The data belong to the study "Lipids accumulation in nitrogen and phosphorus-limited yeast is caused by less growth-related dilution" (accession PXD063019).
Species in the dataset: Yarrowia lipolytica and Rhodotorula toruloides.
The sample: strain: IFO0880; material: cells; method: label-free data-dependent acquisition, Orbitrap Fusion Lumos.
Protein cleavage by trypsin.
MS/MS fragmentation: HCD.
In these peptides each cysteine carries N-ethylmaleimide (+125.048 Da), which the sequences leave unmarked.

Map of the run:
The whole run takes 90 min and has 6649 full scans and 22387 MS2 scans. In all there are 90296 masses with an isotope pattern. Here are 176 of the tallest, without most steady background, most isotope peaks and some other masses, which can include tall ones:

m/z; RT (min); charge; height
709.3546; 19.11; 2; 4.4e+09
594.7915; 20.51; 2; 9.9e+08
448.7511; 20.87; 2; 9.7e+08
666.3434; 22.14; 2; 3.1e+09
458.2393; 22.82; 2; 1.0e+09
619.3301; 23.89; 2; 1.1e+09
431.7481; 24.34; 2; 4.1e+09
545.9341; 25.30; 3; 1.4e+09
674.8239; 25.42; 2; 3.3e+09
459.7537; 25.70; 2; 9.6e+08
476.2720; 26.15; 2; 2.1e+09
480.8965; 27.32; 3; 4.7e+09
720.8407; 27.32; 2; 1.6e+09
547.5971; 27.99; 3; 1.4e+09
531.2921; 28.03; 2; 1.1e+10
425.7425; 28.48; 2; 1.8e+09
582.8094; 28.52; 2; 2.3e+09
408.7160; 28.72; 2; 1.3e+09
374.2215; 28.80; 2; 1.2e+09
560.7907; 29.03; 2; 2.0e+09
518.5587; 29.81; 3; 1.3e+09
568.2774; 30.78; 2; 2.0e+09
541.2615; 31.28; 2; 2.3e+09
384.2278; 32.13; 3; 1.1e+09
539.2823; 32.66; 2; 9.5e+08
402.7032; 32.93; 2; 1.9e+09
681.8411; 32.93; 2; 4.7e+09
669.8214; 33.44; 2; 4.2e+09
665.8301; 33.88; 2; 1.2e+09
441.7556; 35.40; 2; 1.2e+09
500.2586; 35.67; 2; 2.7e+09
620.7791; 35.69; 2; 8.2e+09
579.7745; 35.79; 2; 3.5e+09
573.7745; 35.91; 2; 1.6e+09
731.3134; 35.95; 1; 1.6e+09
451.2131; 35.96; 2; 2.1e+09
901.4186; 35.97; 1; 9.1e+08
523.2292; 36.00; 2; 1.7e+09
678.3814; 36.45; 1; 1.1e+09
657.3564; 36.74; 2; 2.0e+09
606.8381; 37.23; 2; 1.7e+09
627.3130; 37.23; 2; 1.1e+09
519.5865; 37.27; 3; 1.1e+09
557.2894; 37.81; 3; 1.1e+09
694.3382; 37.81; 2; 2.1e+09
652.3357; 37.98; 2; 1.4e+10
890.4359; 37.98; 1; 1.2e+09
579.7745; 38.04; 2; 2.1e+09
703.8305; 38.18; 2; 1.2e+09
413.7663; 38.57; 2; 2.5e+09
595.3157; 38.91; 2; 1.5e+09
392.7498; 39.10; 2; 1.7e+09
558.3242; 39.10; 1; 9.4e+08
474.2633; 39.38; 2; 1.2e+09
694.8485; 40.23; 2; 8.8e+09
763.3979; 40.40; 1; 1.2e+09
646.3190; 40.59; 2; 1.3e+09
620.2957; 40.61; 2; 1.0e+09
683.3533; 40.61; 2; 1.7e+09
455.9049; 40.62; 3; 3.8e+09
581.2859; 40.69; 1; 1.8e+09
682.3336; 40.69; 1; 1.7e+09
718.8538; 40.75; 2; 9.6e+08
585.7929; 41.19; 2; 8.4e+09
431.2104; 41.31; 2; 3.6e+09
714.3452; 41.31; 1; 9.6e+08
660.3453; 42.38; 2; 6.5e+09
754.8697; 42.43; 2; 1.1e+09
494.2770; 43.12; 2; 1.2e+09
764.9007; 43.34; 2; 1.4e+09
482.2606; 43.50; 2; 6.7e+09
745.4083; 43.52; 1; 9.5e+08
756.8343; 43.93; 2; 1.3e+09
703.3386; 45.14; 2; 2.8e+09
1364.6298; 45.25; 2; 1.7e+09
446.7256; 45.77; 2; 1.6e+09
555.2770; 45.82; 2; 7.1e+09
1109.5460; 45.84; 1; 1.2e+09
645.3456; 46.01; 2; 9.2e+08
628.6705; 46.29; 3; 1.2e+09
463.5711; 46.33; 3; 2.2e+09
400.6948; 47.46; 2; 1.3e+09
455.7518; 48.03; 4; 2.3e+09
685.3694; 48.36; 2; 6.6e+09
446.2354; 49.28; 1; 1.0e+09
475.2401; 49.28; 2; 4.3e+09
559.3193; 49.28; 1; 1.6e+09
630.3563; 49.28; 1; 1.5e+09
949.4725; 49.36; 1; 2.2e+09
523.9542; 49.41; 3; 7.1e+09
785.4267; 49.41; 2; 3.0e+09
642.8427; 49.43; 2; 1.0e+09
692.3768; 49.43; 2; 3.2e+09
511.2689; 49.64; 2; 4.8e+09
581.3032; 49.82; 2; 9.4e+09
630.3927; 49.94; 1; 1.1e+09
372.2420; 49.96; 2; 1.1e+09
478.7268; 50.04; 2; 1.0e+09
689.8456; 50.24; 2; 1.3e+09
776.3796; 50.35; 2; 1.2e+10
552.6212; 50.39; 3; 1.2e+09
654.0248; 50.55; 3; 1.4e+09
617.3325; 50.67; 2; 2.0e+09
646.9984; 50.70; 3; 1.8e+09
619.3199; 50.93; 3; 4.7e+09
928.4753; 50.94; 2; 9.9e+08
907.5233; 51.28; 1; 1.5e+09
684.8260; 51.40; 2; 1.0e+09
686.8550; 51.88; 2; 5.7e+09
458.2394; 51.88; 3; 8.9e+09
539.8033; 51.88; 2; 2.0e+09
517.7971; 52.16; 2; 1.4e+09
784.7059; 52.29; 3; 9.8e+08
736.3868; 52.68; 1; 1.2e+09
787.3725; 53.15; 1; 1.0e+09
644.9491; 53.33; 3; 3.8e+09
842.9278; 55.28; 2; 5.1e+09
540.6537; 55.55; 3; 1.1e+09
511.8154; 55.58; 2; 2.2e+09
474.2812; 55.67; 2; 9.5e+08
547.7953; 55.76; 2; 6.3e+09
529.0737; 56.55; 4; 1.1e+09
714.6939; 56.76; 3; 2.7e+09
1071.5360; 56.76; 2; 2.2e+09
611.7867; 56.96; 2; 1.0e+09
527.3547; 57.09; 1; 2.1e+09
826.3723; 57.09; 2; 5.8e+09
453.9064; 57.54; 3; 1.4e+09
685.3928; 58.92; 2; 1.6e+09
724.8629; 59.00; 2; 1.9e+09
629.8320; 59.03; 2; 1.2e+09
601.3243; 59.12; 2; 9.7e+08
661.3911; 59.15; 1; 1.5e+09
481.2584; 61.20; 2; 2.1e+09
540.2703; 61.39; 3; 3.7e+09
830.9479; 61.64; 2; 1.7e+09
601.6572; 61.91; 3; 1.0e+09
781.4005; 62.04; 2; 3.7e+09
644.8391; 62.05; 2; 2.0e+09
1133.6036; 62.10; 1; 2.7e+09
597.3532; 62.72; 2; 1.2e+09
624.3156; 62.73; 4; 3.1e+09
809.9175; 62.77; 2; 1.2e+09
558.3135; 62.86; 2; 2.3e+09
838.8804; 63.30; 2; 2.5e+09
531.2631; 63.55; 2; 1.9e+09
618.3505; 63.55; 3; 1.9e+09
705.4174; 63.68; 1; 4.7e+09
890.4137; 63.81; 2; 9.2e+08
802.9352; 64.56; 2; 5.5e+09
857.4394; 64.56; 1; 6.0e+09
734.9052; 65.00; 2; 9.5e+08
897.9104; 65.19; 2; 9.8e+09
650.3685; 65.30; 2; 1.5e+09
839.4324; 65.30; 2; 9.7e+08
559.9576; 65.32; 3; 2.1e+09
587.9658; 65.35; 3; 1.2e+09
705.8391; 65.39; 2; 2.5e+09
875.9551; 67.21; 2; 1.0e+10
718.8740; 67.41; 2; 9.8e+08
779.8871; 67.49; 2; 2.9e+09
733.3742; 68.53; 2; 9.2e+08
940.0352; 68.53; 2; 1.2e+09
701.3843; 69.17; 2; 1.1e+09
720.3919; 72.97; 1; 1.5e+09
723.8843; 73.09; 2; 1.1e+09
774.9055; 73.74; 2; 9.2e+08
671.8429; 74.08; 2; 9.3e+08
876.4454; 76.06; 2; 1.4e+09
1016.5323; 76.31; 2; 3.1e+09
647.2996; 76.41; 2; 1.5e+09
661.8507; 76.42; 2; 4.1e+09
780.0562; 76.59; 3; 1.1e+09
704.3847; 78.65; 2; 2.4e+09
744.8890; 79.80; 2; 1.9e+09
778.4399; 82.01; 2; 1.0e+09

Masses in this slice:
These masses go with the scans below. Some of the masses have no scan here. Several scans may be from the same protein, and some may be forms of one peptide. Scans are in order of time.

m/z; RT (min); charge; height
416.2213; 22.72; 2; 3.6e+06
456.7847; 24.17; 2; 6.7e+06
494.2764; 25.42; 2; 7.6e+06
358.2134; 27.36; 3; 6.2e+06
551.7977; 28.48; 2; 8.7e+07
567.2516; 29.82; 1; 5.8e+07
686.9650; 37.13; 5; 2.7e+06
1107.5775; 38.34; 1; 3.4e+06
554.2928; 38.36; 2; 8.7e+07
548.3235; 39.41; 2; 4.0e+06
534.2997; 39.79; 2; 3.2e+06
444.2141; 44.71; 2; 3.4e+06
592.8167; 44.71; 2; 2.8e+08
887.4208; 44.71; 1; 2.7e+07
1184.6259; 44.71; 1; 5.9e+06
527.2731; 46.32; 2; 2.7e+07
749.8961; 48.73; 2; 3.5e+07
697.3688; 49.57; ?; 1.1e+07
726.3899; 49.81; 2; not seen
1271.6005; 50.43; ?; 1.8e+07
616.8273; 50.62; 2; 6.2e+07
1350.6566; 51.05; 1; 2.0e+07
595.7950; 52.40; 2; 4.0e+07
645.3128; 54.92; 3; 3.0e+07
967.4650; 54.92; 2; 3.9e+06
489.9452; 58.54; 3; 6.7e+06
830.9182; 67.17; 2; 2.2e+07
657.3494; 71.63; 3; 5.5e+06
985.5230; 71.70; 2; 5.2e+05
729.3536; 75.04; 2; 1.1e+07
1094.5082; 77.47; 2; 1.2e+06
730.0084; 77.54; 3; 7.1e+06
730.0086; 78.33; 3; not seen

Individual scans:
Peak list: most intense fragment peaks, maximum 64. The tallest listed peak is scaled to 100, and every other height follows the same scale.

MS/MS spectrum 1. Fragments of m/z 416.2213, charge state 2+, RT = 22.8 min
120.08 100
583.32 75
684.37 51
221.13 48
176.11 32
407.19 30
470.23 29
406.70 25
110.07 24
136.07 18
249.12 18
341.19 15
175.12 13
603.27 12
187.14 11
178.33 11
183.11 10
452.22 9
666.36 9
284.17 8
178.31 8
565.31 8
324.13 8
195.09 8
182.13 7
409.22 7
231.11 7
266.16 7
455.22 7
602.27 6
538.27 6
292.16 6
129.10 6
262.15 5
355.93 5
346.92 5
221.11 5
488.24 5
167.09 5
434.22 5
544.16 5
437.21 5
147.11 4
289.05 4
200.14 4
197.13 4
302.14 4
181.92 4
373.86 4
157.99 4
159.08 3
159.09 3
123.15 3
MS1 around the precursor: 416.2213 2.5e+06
Matched peaks: H immonium at 110.07, F immonium at 120.08, y1-H2O at 129.10, y1 at 147.11, GH-CO internal at 167.09, GH internal at 195.09, a2 at 221.13, b2-H2O at 231.11, b2 at 249.12, y2-H2O at 266.16, y2 at 284.17, y5++ at 292.16, EGH internal at 324.13, y3 at 341.19, IEGH internal at 437.21, y4-H2O at 452.22, y4 at 470.23, y5-H2O at 565.31, y5 at 583.32, y6-H2O at 666.36, y6 at 684.37
Sequences that fit:
1) FTIEGHK (confidence 0.99)

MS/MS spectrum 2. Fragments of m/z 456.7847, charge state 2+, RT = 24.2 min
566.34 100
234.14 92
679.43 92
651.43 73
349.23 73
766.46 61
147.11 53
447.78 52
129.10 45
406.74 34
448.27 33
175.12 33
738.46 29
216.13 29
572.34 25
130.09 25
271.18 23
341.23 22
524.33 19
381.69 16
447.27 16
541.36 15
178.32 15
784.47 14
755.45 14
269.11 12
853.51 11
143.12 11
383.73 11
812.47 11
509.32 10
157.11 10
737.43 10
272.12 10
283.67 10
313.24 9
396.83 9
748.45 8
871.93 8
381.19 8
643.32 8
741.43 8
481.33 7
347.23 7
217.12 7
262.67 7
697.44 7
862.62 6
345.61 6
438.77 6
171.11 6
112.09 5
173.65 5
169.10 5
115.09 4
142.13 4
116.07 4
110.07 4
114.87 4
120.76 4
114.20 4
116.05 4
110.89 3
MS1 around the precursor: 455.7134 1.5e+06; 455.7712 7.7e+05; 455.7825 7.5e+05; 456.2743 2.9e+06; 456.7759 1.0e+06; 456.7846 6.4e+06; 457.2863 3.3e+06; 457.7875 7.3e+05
Matched peaks: R-NH3 immonium at 112.09, y1-H2O at 129.10, y1-NH3 at 130.09, GL-CO internal at 143.12, y1 at 147.11, PA internal at 169.10, GL internal at 171.11, y2-H2O at 216.13, y2-NH3 at 217.12, y2 at 234.14, b6++ at 283.67, a3 at 313.24, b3 at 341.23, y3 at 347.23, b8++ at 383.73, p-H2O++ at 447.78, p-NH3++ at 448.27, b5 at 509.32, b6 at 566.34, y6 at 572.34, a7 at 651.43, b7 at 679.43, a8 at 738.46, b8-H2O at 748.45, b8 at 766.46
Sequences that fit:
1) RAIPAGLSK (confidence 0.80)
2) other (confidence 0.20)

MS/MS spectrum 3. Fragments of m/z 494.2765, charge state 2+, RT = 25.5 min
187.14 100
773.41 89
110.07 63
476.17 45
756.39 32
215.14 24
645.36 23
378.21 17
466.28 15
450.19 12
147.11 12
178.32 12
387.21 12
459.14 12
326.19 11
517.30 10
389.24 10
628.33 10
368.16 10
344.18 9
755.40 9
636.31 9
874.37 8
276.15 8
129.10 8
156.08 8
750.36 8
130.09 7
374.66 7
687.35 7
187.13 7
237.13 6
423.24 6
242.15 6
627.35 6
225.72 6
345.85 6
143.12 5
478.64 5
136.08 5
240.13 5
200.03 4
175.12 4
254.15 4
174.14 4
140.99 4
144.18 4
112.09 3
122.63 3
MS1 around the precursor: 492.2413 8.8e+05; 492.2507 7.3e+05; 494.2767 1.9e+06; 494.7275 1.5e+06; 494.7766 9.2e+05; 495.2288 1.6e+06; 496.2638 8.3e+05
Matched peaks: y1-H2O at 129.10, y1-NH3 at 130.09, y1 at 147.11, a2 at 187.14, b2 at 215.14, LQ internal at 242.15, y2 at 276.15, y6-H2O++ at 378.21, y6++ at 387.21, y3 at 389.24, y4 at 517.30, y5-H2O at 627.35, y5-NH3 at 628.33, y5 at 645.36, y6-H2O at 755.40, y6-NH3 at 756.39, y6 at 773.41
Sequences that fit:
1) TLQQQIEK (confidence 0.99)

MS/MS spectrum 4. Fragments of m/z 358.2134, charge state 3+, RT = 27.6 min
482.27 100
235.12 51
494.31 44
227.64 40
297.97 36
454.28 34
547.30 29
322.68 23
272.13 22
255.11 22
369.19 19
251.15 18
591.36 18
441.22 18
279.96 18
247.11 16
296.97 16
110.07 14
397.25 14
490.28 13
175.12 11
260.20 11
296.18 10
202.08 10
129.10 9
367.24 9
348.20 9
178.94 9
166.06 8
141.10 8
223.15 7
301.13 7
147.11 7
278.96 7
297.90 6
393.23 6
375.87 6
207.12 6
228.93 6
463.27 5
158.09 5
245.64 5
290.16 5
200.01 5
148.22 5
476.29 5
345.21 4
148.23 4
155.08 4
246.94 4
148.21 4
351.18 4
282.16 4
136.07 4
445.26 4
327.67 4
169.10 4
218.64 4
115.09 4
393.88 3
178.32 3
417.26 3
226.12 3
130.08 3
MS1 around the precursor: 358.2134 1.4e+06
Matched peaks: H immonium at 110.07, y1-H2O at 129.10, y1-NH3 at 130.08, y1 at 147.11, b2-NH3 at 255.11, y2 at 260.20, b2 at 272.13, b5++ at 290.16, y5++ at 296.18, PHL internal at 348.20, b3-H2O at 351.18, RPL internal at 367.24, b3 at 369.19, y3 at 397.25, LPPH internal at 445.26, a4 at 454.28, b4 at 482.27, y4 at 494.31, y5 at 591.36
Sequences that fit:
1) DRPLPPHLK (confidence 0.99)

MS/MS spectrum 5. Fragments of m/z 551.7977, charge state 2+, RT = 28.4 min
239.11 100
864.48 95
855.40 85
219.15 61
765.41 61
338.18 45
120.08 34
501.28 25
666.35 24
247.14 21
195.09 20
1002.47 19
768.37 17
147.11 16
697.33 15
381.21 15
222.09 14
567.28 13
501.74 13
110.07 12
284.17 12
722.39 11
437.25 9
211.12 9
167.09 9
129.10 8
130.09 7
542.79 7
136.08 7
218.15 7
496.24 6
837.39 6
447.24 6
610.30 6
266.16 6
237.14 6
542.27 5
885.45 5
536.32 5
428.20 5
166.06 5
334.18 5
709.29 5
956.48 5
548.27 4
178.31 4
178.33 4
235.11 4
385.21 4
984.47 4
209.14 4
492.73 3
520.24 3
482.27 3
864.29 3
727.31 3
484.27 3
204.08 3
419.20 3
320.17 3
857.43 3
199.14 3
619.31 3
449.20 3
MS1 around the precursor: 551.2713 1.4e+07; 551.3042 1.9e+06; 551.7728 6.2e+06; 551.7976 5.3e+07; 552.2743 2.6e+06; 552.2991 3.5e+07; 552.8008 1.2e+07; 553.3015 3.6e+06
Matched peaks: H immonium at 110.07, y1-H2O at 129.10, y1-NH3 at 130.09, Y immonium at 136.08, y1 at 147.11, VV internal at 199.14, HV-CO internal at 209.14, a2 at 211.12, y2 at 218.15, YA internal at 235.11, HV internal at 237.14, b2 at 239.11, b3-H2O at 320.17, b3 at 338.18, y3 at 381.21, VVAD internal at 385.21, b4 at 437.25, VADY internal at 449.20, y4 at 496.24, y9++ at 501.28, b5 at 536.32, p-H2O++ at 542.79, y5 at 567.28, y6 at 666.35, b7 at 722.39, y7 at 765.41, y8 at 864.48, b8 at 885.45, b9 at 956.48
Sequences that fit:
1) THVVVADYAK (confidence 0.99)

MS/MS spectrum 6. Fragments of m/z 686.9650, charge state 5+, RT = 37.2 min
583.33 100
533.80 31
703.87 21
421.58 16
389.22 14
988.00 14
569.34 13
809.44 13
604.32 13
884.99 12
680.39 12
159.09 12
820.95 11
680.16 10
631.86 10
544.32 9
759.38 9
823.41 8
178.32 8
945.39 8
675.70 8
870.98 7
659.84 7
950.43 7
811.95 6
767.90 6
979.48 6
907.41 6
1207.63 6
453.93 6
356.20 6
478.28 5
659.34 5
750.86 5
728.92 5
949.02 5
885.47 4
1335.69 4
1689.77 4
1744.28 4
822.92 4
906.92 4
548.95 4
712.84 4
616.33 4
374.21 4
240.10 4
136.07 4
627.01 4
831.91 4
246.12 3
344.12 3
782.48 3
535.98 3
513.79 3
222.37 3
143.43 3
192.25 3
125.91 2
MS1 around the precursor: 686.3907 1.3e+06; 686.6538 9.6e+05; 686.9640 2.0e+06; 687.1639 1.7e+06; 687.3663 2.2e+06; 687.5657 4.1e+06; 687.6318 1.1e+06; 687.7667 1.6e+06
Matched peaks: b9+++ at 356.20, y3 at 374.21, b10+++ at 389.22, b11+++ at 421.58, b12+++ at 453.93, b9++ at 533.80, y5 at 544.32, b10++ at 583.33, y11++ at 604.32, b11++ at 631.86, y12-NH3++ at 659.84, b18+++ at 675.70, b12++ at 680.39, y13++ at 703.87, b13++ at 728.92, y14-NH3++ at 759.38, y14++ at 767.90, y7 at 809.44, b15-H2O++ at 811.95, b15++ at 820.95, y15-NH3++ at 823.41, y15++ at 831.91, b16++ at 884.99, b17++ at 949.02, y18-NH3++ at 979.48, y18++ at 988.00, y11 at 1207.63, y12 at 1335.69
Sequences that fit:
1) RLVRPGMQQVPPPPSQQQAQGQNVQHGLAQR (confidence 0.90)

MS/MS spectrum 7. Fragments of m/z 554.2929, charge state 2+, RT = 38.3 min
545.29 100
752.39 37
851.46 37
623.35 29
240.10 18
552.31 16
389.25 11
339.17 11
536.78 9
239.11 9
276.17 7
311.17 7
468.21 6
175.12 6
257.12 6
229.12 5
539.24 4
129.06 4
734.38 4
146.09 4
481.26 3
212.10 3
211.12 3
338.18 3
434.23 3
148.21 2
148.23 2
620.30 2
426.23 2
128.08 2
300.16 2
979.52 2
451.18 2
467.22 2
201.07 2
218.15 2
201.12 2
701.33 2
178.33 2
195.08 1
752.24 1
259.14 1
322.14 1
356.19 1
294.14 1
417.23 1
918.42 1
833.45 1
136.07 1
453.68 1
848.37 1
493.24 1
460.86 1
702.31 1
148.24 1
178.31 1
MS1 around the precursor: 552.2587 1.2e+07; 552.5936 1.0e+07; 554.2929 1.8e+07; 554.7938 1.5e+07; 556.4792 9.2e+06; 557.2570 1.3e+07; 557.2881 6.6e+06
Matched peaks: Y immonium at 136.07, y1 at 175.12, VE-CO internal at 201.12, VE internal at 229.12, b2-H2O at 239.11, b2-NH3 at 240.10, b2 at 257.12, y2-NH3 at 259.14, y2 at 276.17, VEA internal at 300.16, b3-H2O at 338.18, b3-NH3 at 339.17, b3 at 356.19, y3 at 389.25, y7-H2O++ at 417.23, y7++ at 426.23, b4-H2O at 467.22, b4-NH3 at 468.21, y8-H2O++ at 481.26, b5-NH3 at 539.24, p-H2O++ at 545.29, y4 at 552.31, y5 at 623.35, b6-H2O at 701.33, b6-NH3 at 702.31, y6-H2O at 734.38, y6 at 752.39, y7-H2O at 833.45, y7 at 851.46, y8 at 979.52
Sequences that fit:
1) QQVEAYLTR (confidence 0.99)

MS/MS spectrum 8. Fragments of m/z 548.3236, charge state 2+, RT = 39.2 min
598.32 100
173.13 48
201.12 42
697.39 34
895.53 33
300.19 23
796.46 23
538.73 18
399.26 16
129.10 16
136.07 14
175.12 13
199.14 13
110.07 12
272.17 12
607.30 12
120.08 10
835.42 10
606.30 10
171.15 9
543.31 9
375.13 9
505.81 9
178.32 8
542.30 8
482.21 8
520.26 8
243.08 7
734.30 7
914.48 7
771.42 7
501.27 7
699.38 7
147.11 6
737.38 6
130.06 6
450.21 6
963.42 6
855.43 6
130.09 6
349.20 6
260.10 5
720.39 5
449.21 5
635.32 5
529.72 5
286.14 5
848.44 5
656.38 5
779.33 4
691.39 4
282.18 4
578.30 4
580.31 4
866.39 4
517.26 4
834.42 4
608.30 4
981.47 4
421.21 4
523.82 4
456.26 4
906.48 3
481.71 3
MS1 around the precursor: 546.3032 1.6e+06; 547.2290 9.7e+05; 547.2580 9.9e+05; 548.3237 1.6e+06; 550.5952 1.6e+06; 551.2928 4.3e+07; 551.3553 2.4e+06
Matched peaks: y1-H2O at 129.10, y1-NH3 at 130.09, y1 at 147.11, VV-CO internal at 171.15, a2 at 173.13, VV internal at 199.14, b2 at 201.12, b3-H2O at 282.18, b3 at 300.19, y6++ at 349.20, b4 at 399.26, y4 at 501.27, y5-H2O at 580.31, y5 at 598.32, y6 at 697.39, y7 at 796.46, y8 at 895.53
Sequences that fit:
1) TVVVVPPEQK (confidence 0.99)

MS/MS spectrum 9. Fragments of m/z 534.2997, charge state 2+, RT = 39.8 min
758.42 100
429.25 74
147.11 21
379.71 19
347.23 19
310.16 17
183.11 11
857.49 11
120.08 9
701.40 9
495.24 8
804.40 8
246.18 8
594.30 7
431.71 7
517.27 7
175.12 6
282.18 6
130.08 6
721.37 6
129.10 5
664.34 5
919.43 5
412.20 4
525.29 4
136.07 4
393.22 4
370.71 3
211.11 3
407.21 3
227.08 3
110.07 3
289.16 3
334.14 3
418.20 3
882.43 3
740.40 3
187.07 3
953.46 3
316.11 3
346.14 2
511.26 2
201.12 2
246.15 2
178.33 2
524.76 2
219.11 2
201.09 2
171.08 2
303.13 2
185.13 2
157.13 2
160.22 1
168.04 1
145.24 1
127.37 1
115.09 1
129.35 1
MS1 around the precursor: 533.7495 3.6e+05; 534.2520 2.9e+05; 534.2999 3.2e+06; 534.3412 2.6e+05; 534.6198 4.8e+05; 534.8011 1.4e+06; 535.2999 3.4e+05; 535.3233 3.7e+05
Matched peaks: nothing assigned
Sequences that fit: no confident match

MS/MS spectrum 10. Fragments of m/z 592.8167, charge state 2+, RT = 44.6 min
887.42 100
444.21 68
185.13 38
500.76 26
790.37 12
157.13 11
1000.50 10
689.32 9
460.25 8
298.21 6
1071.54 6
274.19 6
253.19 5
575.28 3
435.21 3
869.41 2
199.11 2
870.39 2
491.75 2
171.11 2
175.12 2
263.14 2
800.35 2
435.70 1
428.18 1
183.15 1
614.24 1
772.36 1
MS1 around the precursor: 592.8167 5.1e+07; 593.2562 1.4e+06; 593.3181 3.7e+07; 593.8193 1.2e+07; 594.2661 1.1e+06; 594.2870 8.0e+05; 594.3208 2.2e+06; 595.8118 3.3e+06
Matched peaks: a2 at 157.13, PT-CO internal at 171.11, y1 at 175.12, b2 at 185.13, PT internal at 199.11, y2 at 274.19, b3 at 298.21, PTND internal at 428.18, y8-H2O++ at 435.21, y8-NH3++ at 435.70, y8++ at 444.21, y4 at 460.25, y9-H2O++ at 491.75, y9++ at 500.76, y5 at 575.28, PTNDGE internal at 614.24, y6 at 689.32, y7-H2O at 772.36, y7 at 790.37, y8-H2O at 869.41, y8-NH3 at 870.39, y8 at 887.42, y9 at 1000.50, y10 at 1071.54
Sequences that fit:
1) IALPTNDGEVR (confidence 0.99)

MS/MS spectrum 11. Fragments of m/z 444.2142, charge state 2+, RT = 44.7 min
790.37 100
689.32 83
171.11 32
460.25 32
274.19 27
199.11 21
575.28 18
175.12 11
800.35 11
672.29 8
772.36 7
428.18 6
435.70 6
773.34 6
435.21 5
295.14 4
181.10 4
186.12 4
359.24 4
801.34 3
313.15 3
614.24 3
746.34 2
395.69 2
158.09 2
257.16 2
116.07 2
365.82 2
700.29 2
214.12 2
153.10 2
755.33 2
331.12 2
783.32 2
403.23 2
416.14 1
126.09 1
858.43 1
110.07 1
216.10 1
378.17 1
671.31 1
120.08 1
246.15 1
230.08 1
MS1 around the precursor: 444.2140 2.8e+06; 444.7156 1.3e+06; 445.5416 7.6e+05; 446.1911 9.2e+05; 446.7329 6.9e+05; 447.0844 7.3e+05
Compared with scan 10, the neutral mass is about 297.20 Da lighter. The two peak together, so the shorter may have broken off the longer in the ion source. Recurring here: that scan's y1, y2, y4, y5, y6 and y7.
Matched peaks: y1-NH3 at 158.09, a2 at 171.11, y1 at 175.12, b2-H2O at 181.10, b2 at 199.11, TN internal at 216.10, ND internal at 230.08, y2-NH3 at 257.16, y2 at 274.19, b3-H2O at 295.14, b3 at 313.15, TND internal at 331.12, y7++ at 395.69, y3 at 403.23, NDGE internal at 416.14, b4 at 428.18, p-H2O++ at 435.21, p-NH3++ at 435.70, y4 at 460.25, y5 at 575.28, b6 at 614.24, y6-H2O at 671.31, y6-NH3 at 672.29, y6 at 689.32, y7-H2O at 772.36, y7-NH3 at 773.34, y7 at 790.37
Sequences that fit:
1) PTNDGEVR (confidence 0.99)

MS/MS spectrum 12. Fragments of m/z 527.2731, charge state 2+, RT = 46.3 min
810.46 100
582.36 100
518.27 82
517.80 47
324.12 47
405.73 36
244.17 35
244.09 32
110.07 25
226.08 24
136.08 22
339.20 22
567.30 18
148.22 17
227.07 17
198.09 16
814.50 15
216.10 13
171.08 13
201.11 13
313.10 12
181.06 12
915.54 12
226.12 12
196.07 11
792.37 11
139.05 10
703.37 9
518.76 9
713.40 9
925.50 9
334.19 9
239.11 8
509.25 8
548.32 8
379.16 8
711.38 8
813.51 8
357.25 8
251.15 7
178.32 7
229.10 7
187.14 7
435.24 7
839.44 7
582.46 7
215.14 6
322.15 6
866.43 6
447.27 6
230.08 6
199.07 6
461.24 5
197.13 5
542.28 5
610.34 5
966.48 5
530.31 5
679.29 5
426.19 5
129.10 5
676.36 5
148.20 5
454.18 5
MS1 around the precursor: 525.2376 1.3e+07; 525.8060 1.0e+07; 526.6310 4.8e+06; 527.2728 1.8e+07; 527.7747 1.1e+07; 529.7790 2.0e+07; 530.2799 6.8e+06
Matched peaks: y1-H2O at 129.10, PM-CO internal at 201.11, a2 at 216.10, b2-H2O at 226.08, PQ internal at 226.12, b2-NH3 at 227.07, PM internal at 229.10, b2 at 244.09, y2 at 244.17, b3-NH3 at 324.12, PQL internal at 339.20, y3 at 357.25, y7++ at 405.73, b4-H2O at 454.18, p-H2O++ at 518.27, p-NH3++ at 518.76, PMPQL internal at 567.30, y5 at 582.36, b6-H2O at 679.29, y6 at 713.40, b7-H2O at 792.37, y7 at 810.46
Sequences that fit:
1) QDPMPQLPK (confidence 0.90)

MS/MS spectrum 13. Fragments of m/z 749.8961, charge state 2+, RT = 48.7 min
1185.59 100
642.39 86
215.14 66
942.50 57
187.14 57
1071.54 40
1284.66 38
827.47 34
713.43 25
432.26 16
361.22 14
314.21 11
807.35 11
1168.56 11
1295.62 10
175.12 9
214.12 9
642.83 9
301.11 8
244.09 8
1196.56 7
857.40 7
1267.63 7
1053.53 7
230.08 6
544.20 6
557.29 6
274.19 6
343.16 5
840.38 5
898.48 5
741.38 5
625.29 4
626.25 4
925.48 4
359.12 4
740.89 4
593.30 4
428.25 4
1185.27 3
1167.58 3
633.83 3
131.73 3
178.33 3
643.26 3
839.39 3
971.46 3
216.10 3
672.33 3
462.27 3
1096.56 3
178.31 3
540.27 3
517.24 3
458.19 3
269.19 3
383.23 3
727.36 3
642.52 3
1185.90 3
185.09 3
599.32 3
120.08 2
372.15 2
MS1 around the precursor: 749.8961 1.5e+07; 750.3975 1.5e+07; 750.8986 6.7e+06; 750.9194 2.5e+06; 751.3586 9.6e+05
Matched peaks: y1 at 175.12, a2 at 187.14, VN internal at 214.12, b2 at 215.14, NE-CO internal at 216.10, DN internal at 230.08, NE internal at 244.09, y2 at 274.19, DNA internal at 301.11, b3 at 314.21, VNE internal at 343.16, NED internal at 359.12, y3 at 361.22, b4 at 428.25, y4 at 432.26, VNED internal at 458.19, b5-NH3 at 540.27, b5 at 557.29, y11++ at 593.30, y12-H2O++ at 633.83, y6 at 642.39, y12++ at 642.83, b6 at 672.33, y7 at 713.43, p-H2O++ at 740.89, y8 at 827.47, b8-H2O at 839.39, b8-NH3 at 840.38, b8 at 857.40, y9-NH3 at 925.48, y9 at 942.50, y10-H2O at 1053.53, y10 at 1071.54, y11-H2O at 1167.58, y11-NH3 at 1168.56, y11 at 1185.59, y12-NH3 at 1267.63, y12 at 1284.66
Sequences that fit:
1) TLVNEDNAPIASVR (confidence 0.99)

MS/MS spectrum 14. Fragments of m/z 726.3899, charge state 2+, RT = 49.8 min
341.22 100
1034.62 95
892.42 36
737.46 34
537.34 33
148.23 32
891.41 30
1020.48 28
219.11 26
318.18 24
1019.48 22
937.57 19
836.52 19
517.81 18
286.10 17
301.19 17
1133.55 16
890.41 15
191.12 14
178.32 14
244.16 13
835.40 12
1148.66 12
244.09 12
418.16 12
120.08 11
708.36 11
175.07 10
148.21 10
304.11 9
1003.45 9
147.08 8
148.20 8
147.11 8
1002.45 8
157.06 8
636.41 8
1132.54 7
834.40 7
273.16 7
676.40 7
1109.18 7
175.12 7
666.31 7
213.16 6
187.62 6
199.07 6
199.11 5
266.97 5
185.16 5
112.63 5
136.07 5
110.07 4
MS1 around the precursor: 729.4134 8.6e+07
Matched peaks: a2 at 147.08, y1 at 147.11, b2-H2O at 157.06, b2 at 175.07, PT internal at 199.11, EN internal at 244.09, y2 at 244.16, b3-H2O at 286.10, b3 at 304.11, y3 at 341.22, b4 at 418.16, y10++ at 517.81, y5 at 537.34, y6 at 636.41, y7 at 737.46, y8 at 836.52, y9 at 937.57, y10 at 1034.62, y11 at 1148.66
Sequences that fit:
1) SSENPTVTVPVPPK (confidence 0.99)

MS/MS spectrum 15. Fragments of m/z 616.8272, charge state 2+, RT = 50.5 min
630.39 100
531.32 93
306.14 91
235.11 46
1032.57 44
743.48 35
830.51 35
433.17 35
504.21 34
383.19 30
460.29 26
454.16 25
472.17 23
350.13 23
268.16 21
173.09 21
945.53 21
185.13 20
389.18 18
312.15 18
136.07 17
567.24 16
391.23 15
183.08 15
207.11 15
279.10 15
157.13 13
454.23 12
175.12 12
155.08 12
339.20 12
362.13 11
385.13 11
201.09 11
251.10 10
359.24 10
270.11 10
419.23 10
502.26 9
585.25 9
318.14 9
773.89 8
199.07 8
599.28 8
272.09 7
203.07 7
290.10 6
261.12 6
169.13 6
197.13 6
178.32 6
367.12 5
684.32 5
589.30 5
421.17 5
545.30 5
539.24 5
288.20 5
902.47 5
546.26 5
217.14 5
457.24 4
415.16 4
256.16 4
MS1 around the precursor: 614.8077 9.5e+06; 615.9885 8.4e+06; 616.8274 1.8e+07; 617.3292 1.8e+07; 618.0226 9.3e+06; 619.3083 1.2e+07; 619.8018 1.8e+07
Matched peaks: AI-CO internal at 157.13, a2 at 173.09, y1 at 175.12, b2-H2O at 183.08, AI internal at 185.13, b2 at 201.09, SD internal at 203.07, b3-H2O at 270.11, SDS-H2O internal at 272.09, y2 at 288.20, SDS internal at 290.10, y3 at 359.24, b4-H2O at 385.13, y4 at 460.29, b5-H2O at 472.17, y5 at 531.32, b6-H2O at 585.25, y6 at 630.39, b7-H2O at 684.32, y7 at 743.48, y8 at 830.51, y9 at 945.53, y10 at 1032.57
Sequences that fit:
1) EASDSLVATAIR (confidence 0.99)

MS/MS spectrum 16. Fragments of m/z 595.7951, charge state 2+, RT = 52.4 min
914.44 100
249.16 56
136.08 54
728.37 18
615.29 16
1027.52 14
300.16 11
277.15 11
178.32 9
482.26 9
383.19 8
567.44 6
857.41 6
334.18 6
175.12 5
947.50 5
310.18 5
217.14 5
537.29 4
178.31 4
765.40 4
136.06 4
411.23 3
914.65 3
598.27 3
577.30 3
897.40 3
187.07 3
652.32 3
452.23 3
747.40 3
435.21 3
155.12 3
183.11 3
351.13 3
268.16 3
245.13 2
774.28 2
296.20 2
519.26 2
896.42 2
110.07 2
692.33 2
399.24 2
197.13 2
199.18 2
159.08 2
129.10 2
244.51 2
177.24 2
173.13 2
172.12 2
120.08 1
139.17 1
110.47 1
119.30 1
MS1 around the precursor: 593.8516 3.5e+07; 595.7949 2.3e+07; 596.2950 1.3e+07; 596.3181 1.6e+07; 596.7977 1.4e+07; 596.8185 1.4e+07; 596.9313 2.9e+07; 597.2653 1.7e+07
Matched peaks: Y immonium at 136.08, GE-CO internal at 159.08, y1 at 175.12, GE internal at 187.07, a2 at 249.16, b2 at 277.15, LGE internal at 300.16, b3 at 334.18, y3 at 452.23, y4 at 615.29, y5 at 728.37, y6 at 857.41, y7-NH3 at 897.40, y7 at 914.44, y8 at 1027.52
Sequences that fit:
1) YLGELYNYR (confidence 0.99)

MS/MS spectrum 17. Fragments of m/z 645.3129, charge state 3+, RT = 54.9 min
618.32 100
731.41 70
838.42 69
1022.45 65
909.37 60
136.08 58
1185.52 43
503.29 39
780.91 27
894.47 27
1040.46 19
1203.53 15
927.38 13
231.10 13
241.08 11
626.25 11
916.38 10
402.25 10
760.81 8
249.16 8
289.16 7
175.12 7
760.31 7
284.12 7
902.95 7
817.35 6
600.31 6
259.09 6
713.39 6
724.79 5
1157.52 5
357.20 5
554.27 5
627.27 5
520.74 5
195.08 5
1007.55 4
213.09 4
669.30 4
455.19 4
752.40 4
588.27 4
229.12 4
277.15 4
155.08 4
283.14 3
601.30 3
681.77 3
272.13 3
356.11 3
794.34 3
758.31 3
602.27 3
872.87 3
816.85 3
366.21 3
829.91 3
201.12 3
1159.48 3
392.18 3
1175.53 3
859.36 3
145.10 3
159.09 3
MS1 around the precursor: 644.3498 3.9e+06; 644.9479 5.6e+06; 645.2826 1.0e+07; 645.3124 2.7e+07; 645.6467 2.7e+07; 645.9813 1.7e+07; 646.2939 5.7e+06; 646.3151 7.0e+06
Matched peaks: Y immonium at 136.08, y1 at 175.12, DL-CO internal at 201.12, DL internal at 229.12, a2 at 231.10, b2-H2O at 241.08, LY-CO internal at 249.16, b2 at 259.09, y2-NH3 at 272.13, LY internal at 277.15, PAD internal at 284.12, y2 at 289.16, b3-H2O at 356.11, y6-H2O++ at 357.20, y6++ at 366.21, DLY internal at 392.18, y3 at 402.25, b9-H2O++ at 455.19, y4 at 503.29, b10++ at 520.74, y5-H2O at 600.31, y5-NH3 at 601.30, b11++ at 602.27, y5 at 618.32, b6-H2O at 626.25, y6-H2O at 713.39, y6 at 731.41, y13++ at 752.40, y14++ at 780.91, b8-H2O at 794.34, y15-NH3++ at 829.91, y15++ at 838.42, y7 at 894.47, y16++ at 902.95, b9-H2O at 909.37, b9 at 927.38, y8 at 1007.55, b10-H2O at 1022.45, b10 at 1040.46, a11 at 1175.53, b11-H2O at 1185.52, b11 at 1203.53
Sequences that fit:
1) EEDGGRPADLYLDTINR (confidence 0.99)

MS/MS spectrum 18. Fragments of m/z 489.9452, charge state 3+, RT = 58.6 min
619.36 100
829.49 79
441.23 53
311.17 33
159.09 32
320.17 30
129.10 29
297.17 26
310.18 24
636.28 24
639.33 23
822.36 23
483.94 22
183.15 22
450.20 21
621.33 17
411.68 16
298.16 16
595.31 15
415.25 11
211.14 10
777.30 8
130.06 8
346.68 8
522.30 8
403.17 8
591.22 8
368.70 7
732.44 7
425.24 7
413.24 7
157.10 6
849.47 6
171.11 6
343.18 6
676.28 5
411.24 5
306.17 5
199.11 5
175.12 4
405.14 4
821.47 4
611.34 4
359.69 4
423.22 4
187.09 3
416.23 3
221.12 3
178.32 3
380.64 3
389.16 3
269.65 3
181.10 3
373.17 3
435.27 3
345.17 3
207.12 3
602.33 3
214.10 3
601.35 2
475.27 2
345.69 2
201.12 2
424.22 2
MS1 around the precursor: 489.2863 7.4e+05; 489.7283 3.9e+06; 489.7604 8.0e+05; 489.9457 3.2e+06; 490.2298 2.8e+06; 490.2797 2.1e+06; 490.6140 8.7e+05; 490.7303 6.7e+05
Matched peaks: PT-CO internal at 171.11, y1 at 175.12, PT-H2O internal at 181.10, PL-CO internal at 183.15, PT internal at 199.11, SL internal at 201.12, PL internal at 211.14, b3++ at 221.12, b4++ at 269.65, y5++ at 310.18, b5-H2O++ at 311.17, b5++ at 320.17, b6-H2O++ at 359.69, b6++ at 368.70, a3 at 413.24, y7++ at 415.25, b7-H2O++ at 416.23, b3-H2O at 423.22, b7++ at 425.24, y3 at 435.27, b3 at 441.23, p-H2O+++ at 483.94, y4 at 522.30, y5-H2O at 601.35, y5-NH3 at 602.33, a5 at 611.34, y5 at 619.36, b5-H2O at 621.33, b5 at 639.33, y6 at 732.44, a7 at 821.47, y7 at 829.49, b7 at 849.47
Sequences that fit:
1) RFHPTPLPSLFR (confidence 0.99)

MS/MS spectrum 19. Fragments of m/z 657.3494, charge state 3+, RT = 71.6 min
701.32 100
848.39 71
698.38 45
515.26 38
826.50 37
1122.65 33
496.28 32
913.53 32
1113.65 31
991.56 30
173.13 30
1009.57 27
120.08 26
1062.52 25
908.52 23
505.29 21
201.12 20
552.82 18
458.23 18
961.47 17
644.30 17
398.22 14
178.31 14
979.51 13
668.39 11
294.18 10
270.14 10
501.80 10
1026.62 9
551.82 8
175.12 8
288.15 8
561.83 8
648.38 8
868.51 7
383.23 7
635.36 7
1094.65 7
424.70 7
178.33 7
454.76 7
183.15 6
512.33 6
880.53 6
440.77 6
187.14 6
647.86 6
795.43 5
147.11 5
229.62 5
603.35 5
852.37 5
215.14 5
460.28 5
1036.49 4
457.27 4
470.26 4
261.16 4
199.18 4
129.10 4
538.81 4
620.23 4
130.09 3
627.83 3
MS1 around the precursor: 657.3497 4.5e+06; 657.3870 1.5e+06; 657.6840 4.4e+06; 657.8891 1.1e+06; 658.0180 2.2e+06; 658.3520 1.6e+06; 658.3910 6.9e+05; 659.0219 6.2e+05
Matched peaks: F immonium at 120.08, y1 at 175.12, IT-CO internal at 187.14, IT internal at 215.14, y4++ at 229.62, LF internal at 261.16, b7++ at 398.22, y8++ at 424.70, b8++ at 454.76, y4 at 458.23, b9-H2O++ at 496.28, b9++ at 505.29, y5 at 515.26, b10-H2O++ at 552.82, b10++ at 561.83, y12-H2O++ at 627.83, b11++ at 635.36, y6 at 644.30, b6 at 698.38, y7 at 701.32, b7 at 795.43, y8 at 848.39, b8 at 908.52, y9 at 961.47, b9-H2O at 991.56, b9 at 1009.57, y10 at 1062.52, a10 at 1094.65, b10 at 1122.65
Sequences that fit:
1) LRELGEPITLFGEGPADR (confidence 0.99)
Probable second peptide in the scan: SLSLSPQVLIEK, charge 2, m/z 657.39; its peaks: y1 at 147.11, b2 at 201.12, b3 at 288.15, y7 at 826.50, y8 at 913.53, y9 at 1026.62, y10 at 1113.65

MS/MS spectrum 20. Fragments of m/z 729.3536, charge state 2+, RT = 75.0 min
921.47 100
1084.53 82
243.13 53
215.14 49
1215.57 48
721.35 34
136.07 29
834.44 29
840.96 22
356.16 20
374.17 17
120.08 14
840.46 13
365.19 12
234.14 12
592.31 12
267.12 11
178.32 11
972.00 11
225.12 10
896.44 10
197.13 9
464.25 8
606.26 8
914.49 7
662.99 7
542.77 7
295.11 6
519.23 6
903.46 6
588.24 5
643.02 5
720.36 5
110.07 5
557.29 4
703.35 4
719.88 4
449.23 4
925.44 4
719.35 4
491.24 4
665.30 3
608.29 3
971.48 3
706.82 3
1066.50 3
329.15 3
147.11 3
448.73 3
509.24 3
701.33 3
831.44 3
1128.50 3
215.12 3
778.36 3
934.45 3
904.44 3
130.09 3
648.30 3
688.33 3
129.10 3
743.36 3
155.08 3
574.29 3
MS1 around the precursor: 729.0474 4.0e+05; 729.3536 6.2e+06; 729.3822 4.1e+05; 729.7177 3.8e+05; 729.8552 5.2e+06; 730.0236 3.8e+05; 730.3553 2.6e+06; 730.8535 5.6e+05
Matched peaks: y1-H2O at 129.10, y1-NH3 at 130.09, Y immonium at 136.07, y1 at 147.11, a2 at 215.14, b2-H2O at 225.12, y2 at 234.14, b2 at 243.13, MY-CO internal at 267.12, MY internal at 295.11, b3-H2O at 356.16, y3 at 365.19, b3 at 374.17, y4 at 464.25, b4-H2O at 519.23, y9++ at 542.77, y5 at 592.31, b5-H2O at 606.26, y10++ at 608.29, y6-H2O at 703.35, b6-H2O at 719.35, y6 at 721.35, y7 at 834.44, y8-H2O at 903.46, y8-NH3 at 904.44, y8 at 921.47, y9 at 1084.53, y10 at 1215.57
Sequences that fit:
1) ELMYSIEQVMSK (confidence 0.99)

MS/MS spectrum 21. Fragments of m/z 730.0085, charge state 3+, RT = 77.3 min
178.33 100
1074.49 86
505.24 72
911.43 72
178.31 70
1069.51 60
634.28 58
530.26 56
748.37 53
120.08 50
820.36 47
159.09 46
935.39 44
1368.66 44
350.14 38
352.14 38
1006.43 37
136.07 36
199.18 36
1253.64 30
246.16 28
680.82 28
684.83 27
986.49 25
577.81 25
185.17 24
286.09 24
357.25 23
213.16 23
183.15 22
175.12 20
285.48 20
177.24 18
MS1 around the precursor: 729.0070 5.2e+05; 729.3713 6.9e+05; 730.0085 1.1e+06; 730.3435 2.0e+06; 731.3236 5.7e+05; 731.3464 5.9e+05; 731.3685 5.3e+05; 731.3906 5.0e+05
Matched peaks: W immonium at 159.09, y1 at 175.12, y2 at 246.16, y5 at 505.24, y6 at 634.28, b12++ at 684.83, y7 at 820.36, y8 at 935.39, y9 at 1006.43, b9 at 1069.51, b11 at 1253.64, b12 at 1368.66
Sequences that fit:
1) WGTLTHELMIADWEGSDAR (confidence 0.90)

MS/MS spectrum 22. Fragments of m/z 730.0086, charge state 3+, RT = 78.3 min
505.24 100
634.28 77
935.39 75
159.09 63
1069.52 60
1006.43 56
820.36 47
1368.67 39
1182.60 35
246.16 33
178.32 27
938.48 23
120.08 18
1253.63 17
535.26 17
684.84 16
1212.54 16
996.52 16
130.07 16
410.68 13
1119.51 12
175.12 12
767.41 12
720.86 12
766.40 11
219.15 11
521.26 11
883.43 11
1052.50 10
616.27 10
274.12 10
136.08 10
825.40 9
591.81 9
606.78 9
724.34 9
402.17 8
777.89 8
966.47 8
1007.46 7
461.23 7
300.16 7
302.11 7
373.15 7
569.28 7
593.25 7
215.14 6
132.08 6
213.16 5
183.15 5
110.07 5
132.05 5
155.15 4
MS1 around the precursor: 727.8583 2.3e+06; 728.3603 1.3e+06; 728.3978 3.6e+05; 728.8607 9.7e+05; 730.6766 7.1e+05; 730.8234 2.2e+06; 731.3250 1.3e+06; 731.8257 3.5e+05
Same precursor as scan 21. The peaks in common include that scan's b12++, y1, y2, y5, y6, y7, y8 and y9.
Matched peaks: H immonium at 110.07, W immonium at 159.09, y1 at 175.12, TL internal at 215.14, y2 at 246.16, DW-CO internal at 274.12, IAD internal at 300.16, DW internal at 302.11, ADW internal at 373.15, y7-NH3++ at 402.17, y7++ at 410.68, y5 at 505.24, b9++ at 535.26, b10++ at 591.81, y6-H2O at 616.27, y6 at 634.28, b12++ at 684.84, p-NH3+++ at 724.34, y7 at 820.36, b7 at 825.40, y8 at 935.39, b8 at 938.48, y9 at 1006.43, b18++ at 1007.46, b9 at 1069.52, y10 at 1119.51, b10 at 1182.60, b11 at 1253.63, b12 at 1368.67
Sequences that fit:
1) WGTLTHELMIADWEGSDAR (confidence 0.99)

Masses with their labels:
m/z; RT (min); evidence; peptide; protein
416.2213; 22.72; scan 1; FTIEGHK; RHTO0S04e09956g1_1 (A0A061ARL7)
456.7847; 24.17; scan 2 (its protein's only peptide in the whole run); RAIPAGLSK (uncertain); Uncharacterized protein (A0A0K3CUG7), if the peptide is right (rests on one peptide)
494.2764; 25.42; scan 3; TLQQQIEK; BY PROTMAP: gi|472587283|gb|EMS24782.1| prefoldin subunit 5 [Rhodosporidium toruloides NP11] gi|647401210|emb|CDR47292.1| RHTO0S14e01728g1_1 [Rhodosporidium toruloides] (A0A0K3CEB7)
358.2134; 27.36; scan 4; DRPLPPHLK; methionyl-tRNA formyltransferase (A0A0K3CPP9)
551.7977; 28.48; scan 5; THVVVADYAK; 4-aminobutyrate aminotransferase (A0A0K3CHQ2)
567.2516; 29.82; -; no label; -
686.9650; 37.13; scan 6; RLVRPGMQQVPPPPSQQQAQGQNVQHGLAQR; Mitogen-activated protein kinase (A0A2T0A9Q7)
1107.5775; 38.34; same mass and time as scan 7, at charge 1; QQVEAYLTR; Arylamine N-acetyltransferase 1 (A0A0K3CES0)
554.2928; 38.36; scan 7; QQVEAYLTR; Arylamine N-acetyltransferase 1 (A0A0K3CES0)
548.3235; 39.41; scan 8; TVVVVPPEQK; methionyl-tRNA formyltransferase (A0A0K3CPP9)
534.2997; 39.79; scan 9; no label; -
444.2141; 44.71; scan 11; PTNDGEVR; U4/U6 snRNP-specific spliceosomal protein (A0A2S9ZX13)
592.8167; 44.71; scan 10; IALPTNDGEVR; U4/U6 snRNP-specific spliceosomal protein (A0A2S9ZX13)
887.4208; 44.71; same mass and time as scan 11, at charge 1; PTNDGEVR; U4/U6 snRNP-specific spliceosomal protein (A0A2S9ZX13)
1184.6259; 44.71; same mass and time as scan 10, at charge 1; IALPTNDGEVR; U4/U6 snRNP-specific spliceosomal protein (A0A2S9ZX13)
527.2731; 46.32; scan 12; QDPMPQLPK; Mitogen-activated protein kinase (A0A2T0A9Q7)
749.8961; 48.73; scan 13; TLVNEDNAPIASVR; RHTO0S04e09956g1_1 (A0A061ARL7)
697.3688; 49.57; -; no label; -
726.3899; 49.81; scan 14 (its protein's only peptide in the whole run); SSENPTVTVPVPPK; Hsp90 chaperone protein kinase-targeting subunit (A0A0K3CMR0) (rests on one peptide)
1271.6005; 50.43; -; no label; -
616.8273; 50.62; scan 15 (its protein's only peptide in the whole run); EASDSLVATAIR; BY PROTMAP: gi|472587782|gb|EMS25278.1| zinc finger, C2H2-type domain containing protein [Rhodosporidium toruloides NP11] gi|647398842|emb|CDR43076.1| RHTO0S07e07910g1_1 [Rhodosporidium toruloides] (A0A0K3CGE0) (rests on one peptide)
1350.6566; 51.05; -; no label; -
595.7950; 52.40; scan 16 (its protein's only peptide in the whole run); YLGELYNYR; BY PROTMAP: gi|472582349|gb|EMS20041.1| regulator of nonsense transcripts 2 [Rhodosporidium toruloides NP11] gi|647400254|emb|CDR45549.1| RHTO0S11e01882g1_1 [Rhodosporidium toruloides] (A0A0K3C7R1) (rests on one peptide)
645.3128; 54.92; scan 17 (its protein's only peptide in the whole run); EEDGGRPADLYLDTINR; Spindle pole body protein (A0A2T0ABF9) (rests on one peptide)
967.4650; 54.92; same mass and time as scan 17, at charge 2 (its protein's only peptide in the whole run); EEDGGRPADLYLDTINR; Spindle pole body protein (A0A2T0ABF9) (rests on one peptide)
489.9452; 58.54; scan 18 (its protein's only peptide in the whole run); RFHPTPLPSLFR; Origin recognition complex subunit 3 (A0A511KGM2) (rests on one peptide)
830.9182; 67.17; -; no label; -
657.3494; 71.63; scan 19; LRELGEPITLFGEGPADR; U4/U6 snRNP-specific spliceosomal protein (A0A2S9ZX13)
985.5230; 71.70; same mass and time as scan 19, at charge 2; LRELGEPITLFGEGPADR; U4/U6 snRNP-specific spliceosomal protein (A0A2S9ZX13)
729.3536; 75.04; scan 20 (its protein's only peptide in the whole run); ELMYSIEQVMSK; HOOK protein-domain containing protein (A0A2T0A9Y9) (rests on one peptide)
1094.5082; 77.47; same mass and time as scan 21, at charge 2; WGTLTHELMIADWEGSDAR; Arylamine N-acetyltransferase 1 (A0A0K3CES0)
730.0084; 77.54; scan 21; WGTLTHELMIADWEGSDAR; Arylamine N-acetyltransferase 1 (A0A0K3CES0)
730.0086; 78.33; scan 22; WGTLTHELMIADWEGSDAR; Arylamine N-acetyltransferase 1 (A0A0K3CES0)

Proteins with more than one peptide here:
- Scans 1 and 13: 2 peptides of RHTO0S04e09956g1_1 (RHTO0S_04e09956g, A0A061ARL7). These scans cover residues 92-98 and 277-290 of its 461 residues.
- Scans 4 and 8: 2 peptides of methionyl-tRNA formyltransferase (FGENESH: predicted gene_18.116, A0A0K3CPP9). These scans cover residues 77-86 and 436-444 of its 449 residues.
- Scans 6 and 12: 2 peptides of Mitogen-activated protein kinase (AAT19DRAFT_15052, A0A2T0A9Q7). These scans cover residues 381-411 and 413-421 of its 469 residues.
- Scans 7, 21 and 22: 2 peptides of Arylamine N-acetyltransferase 1 (FGENESH: predicted gene_7.465, A0A0K3CES0). These scans cover residues 18-26 and 142-160 of its 346 residues.
- Scans 10, 11 and 19: 3 peptides of U4/U6 snRNP-specific spliceosomal protein (AAT19DRAFT_11524, A0A2S9ZX13). These scans cover residues 43-53 and 56-73 of its 532 residues.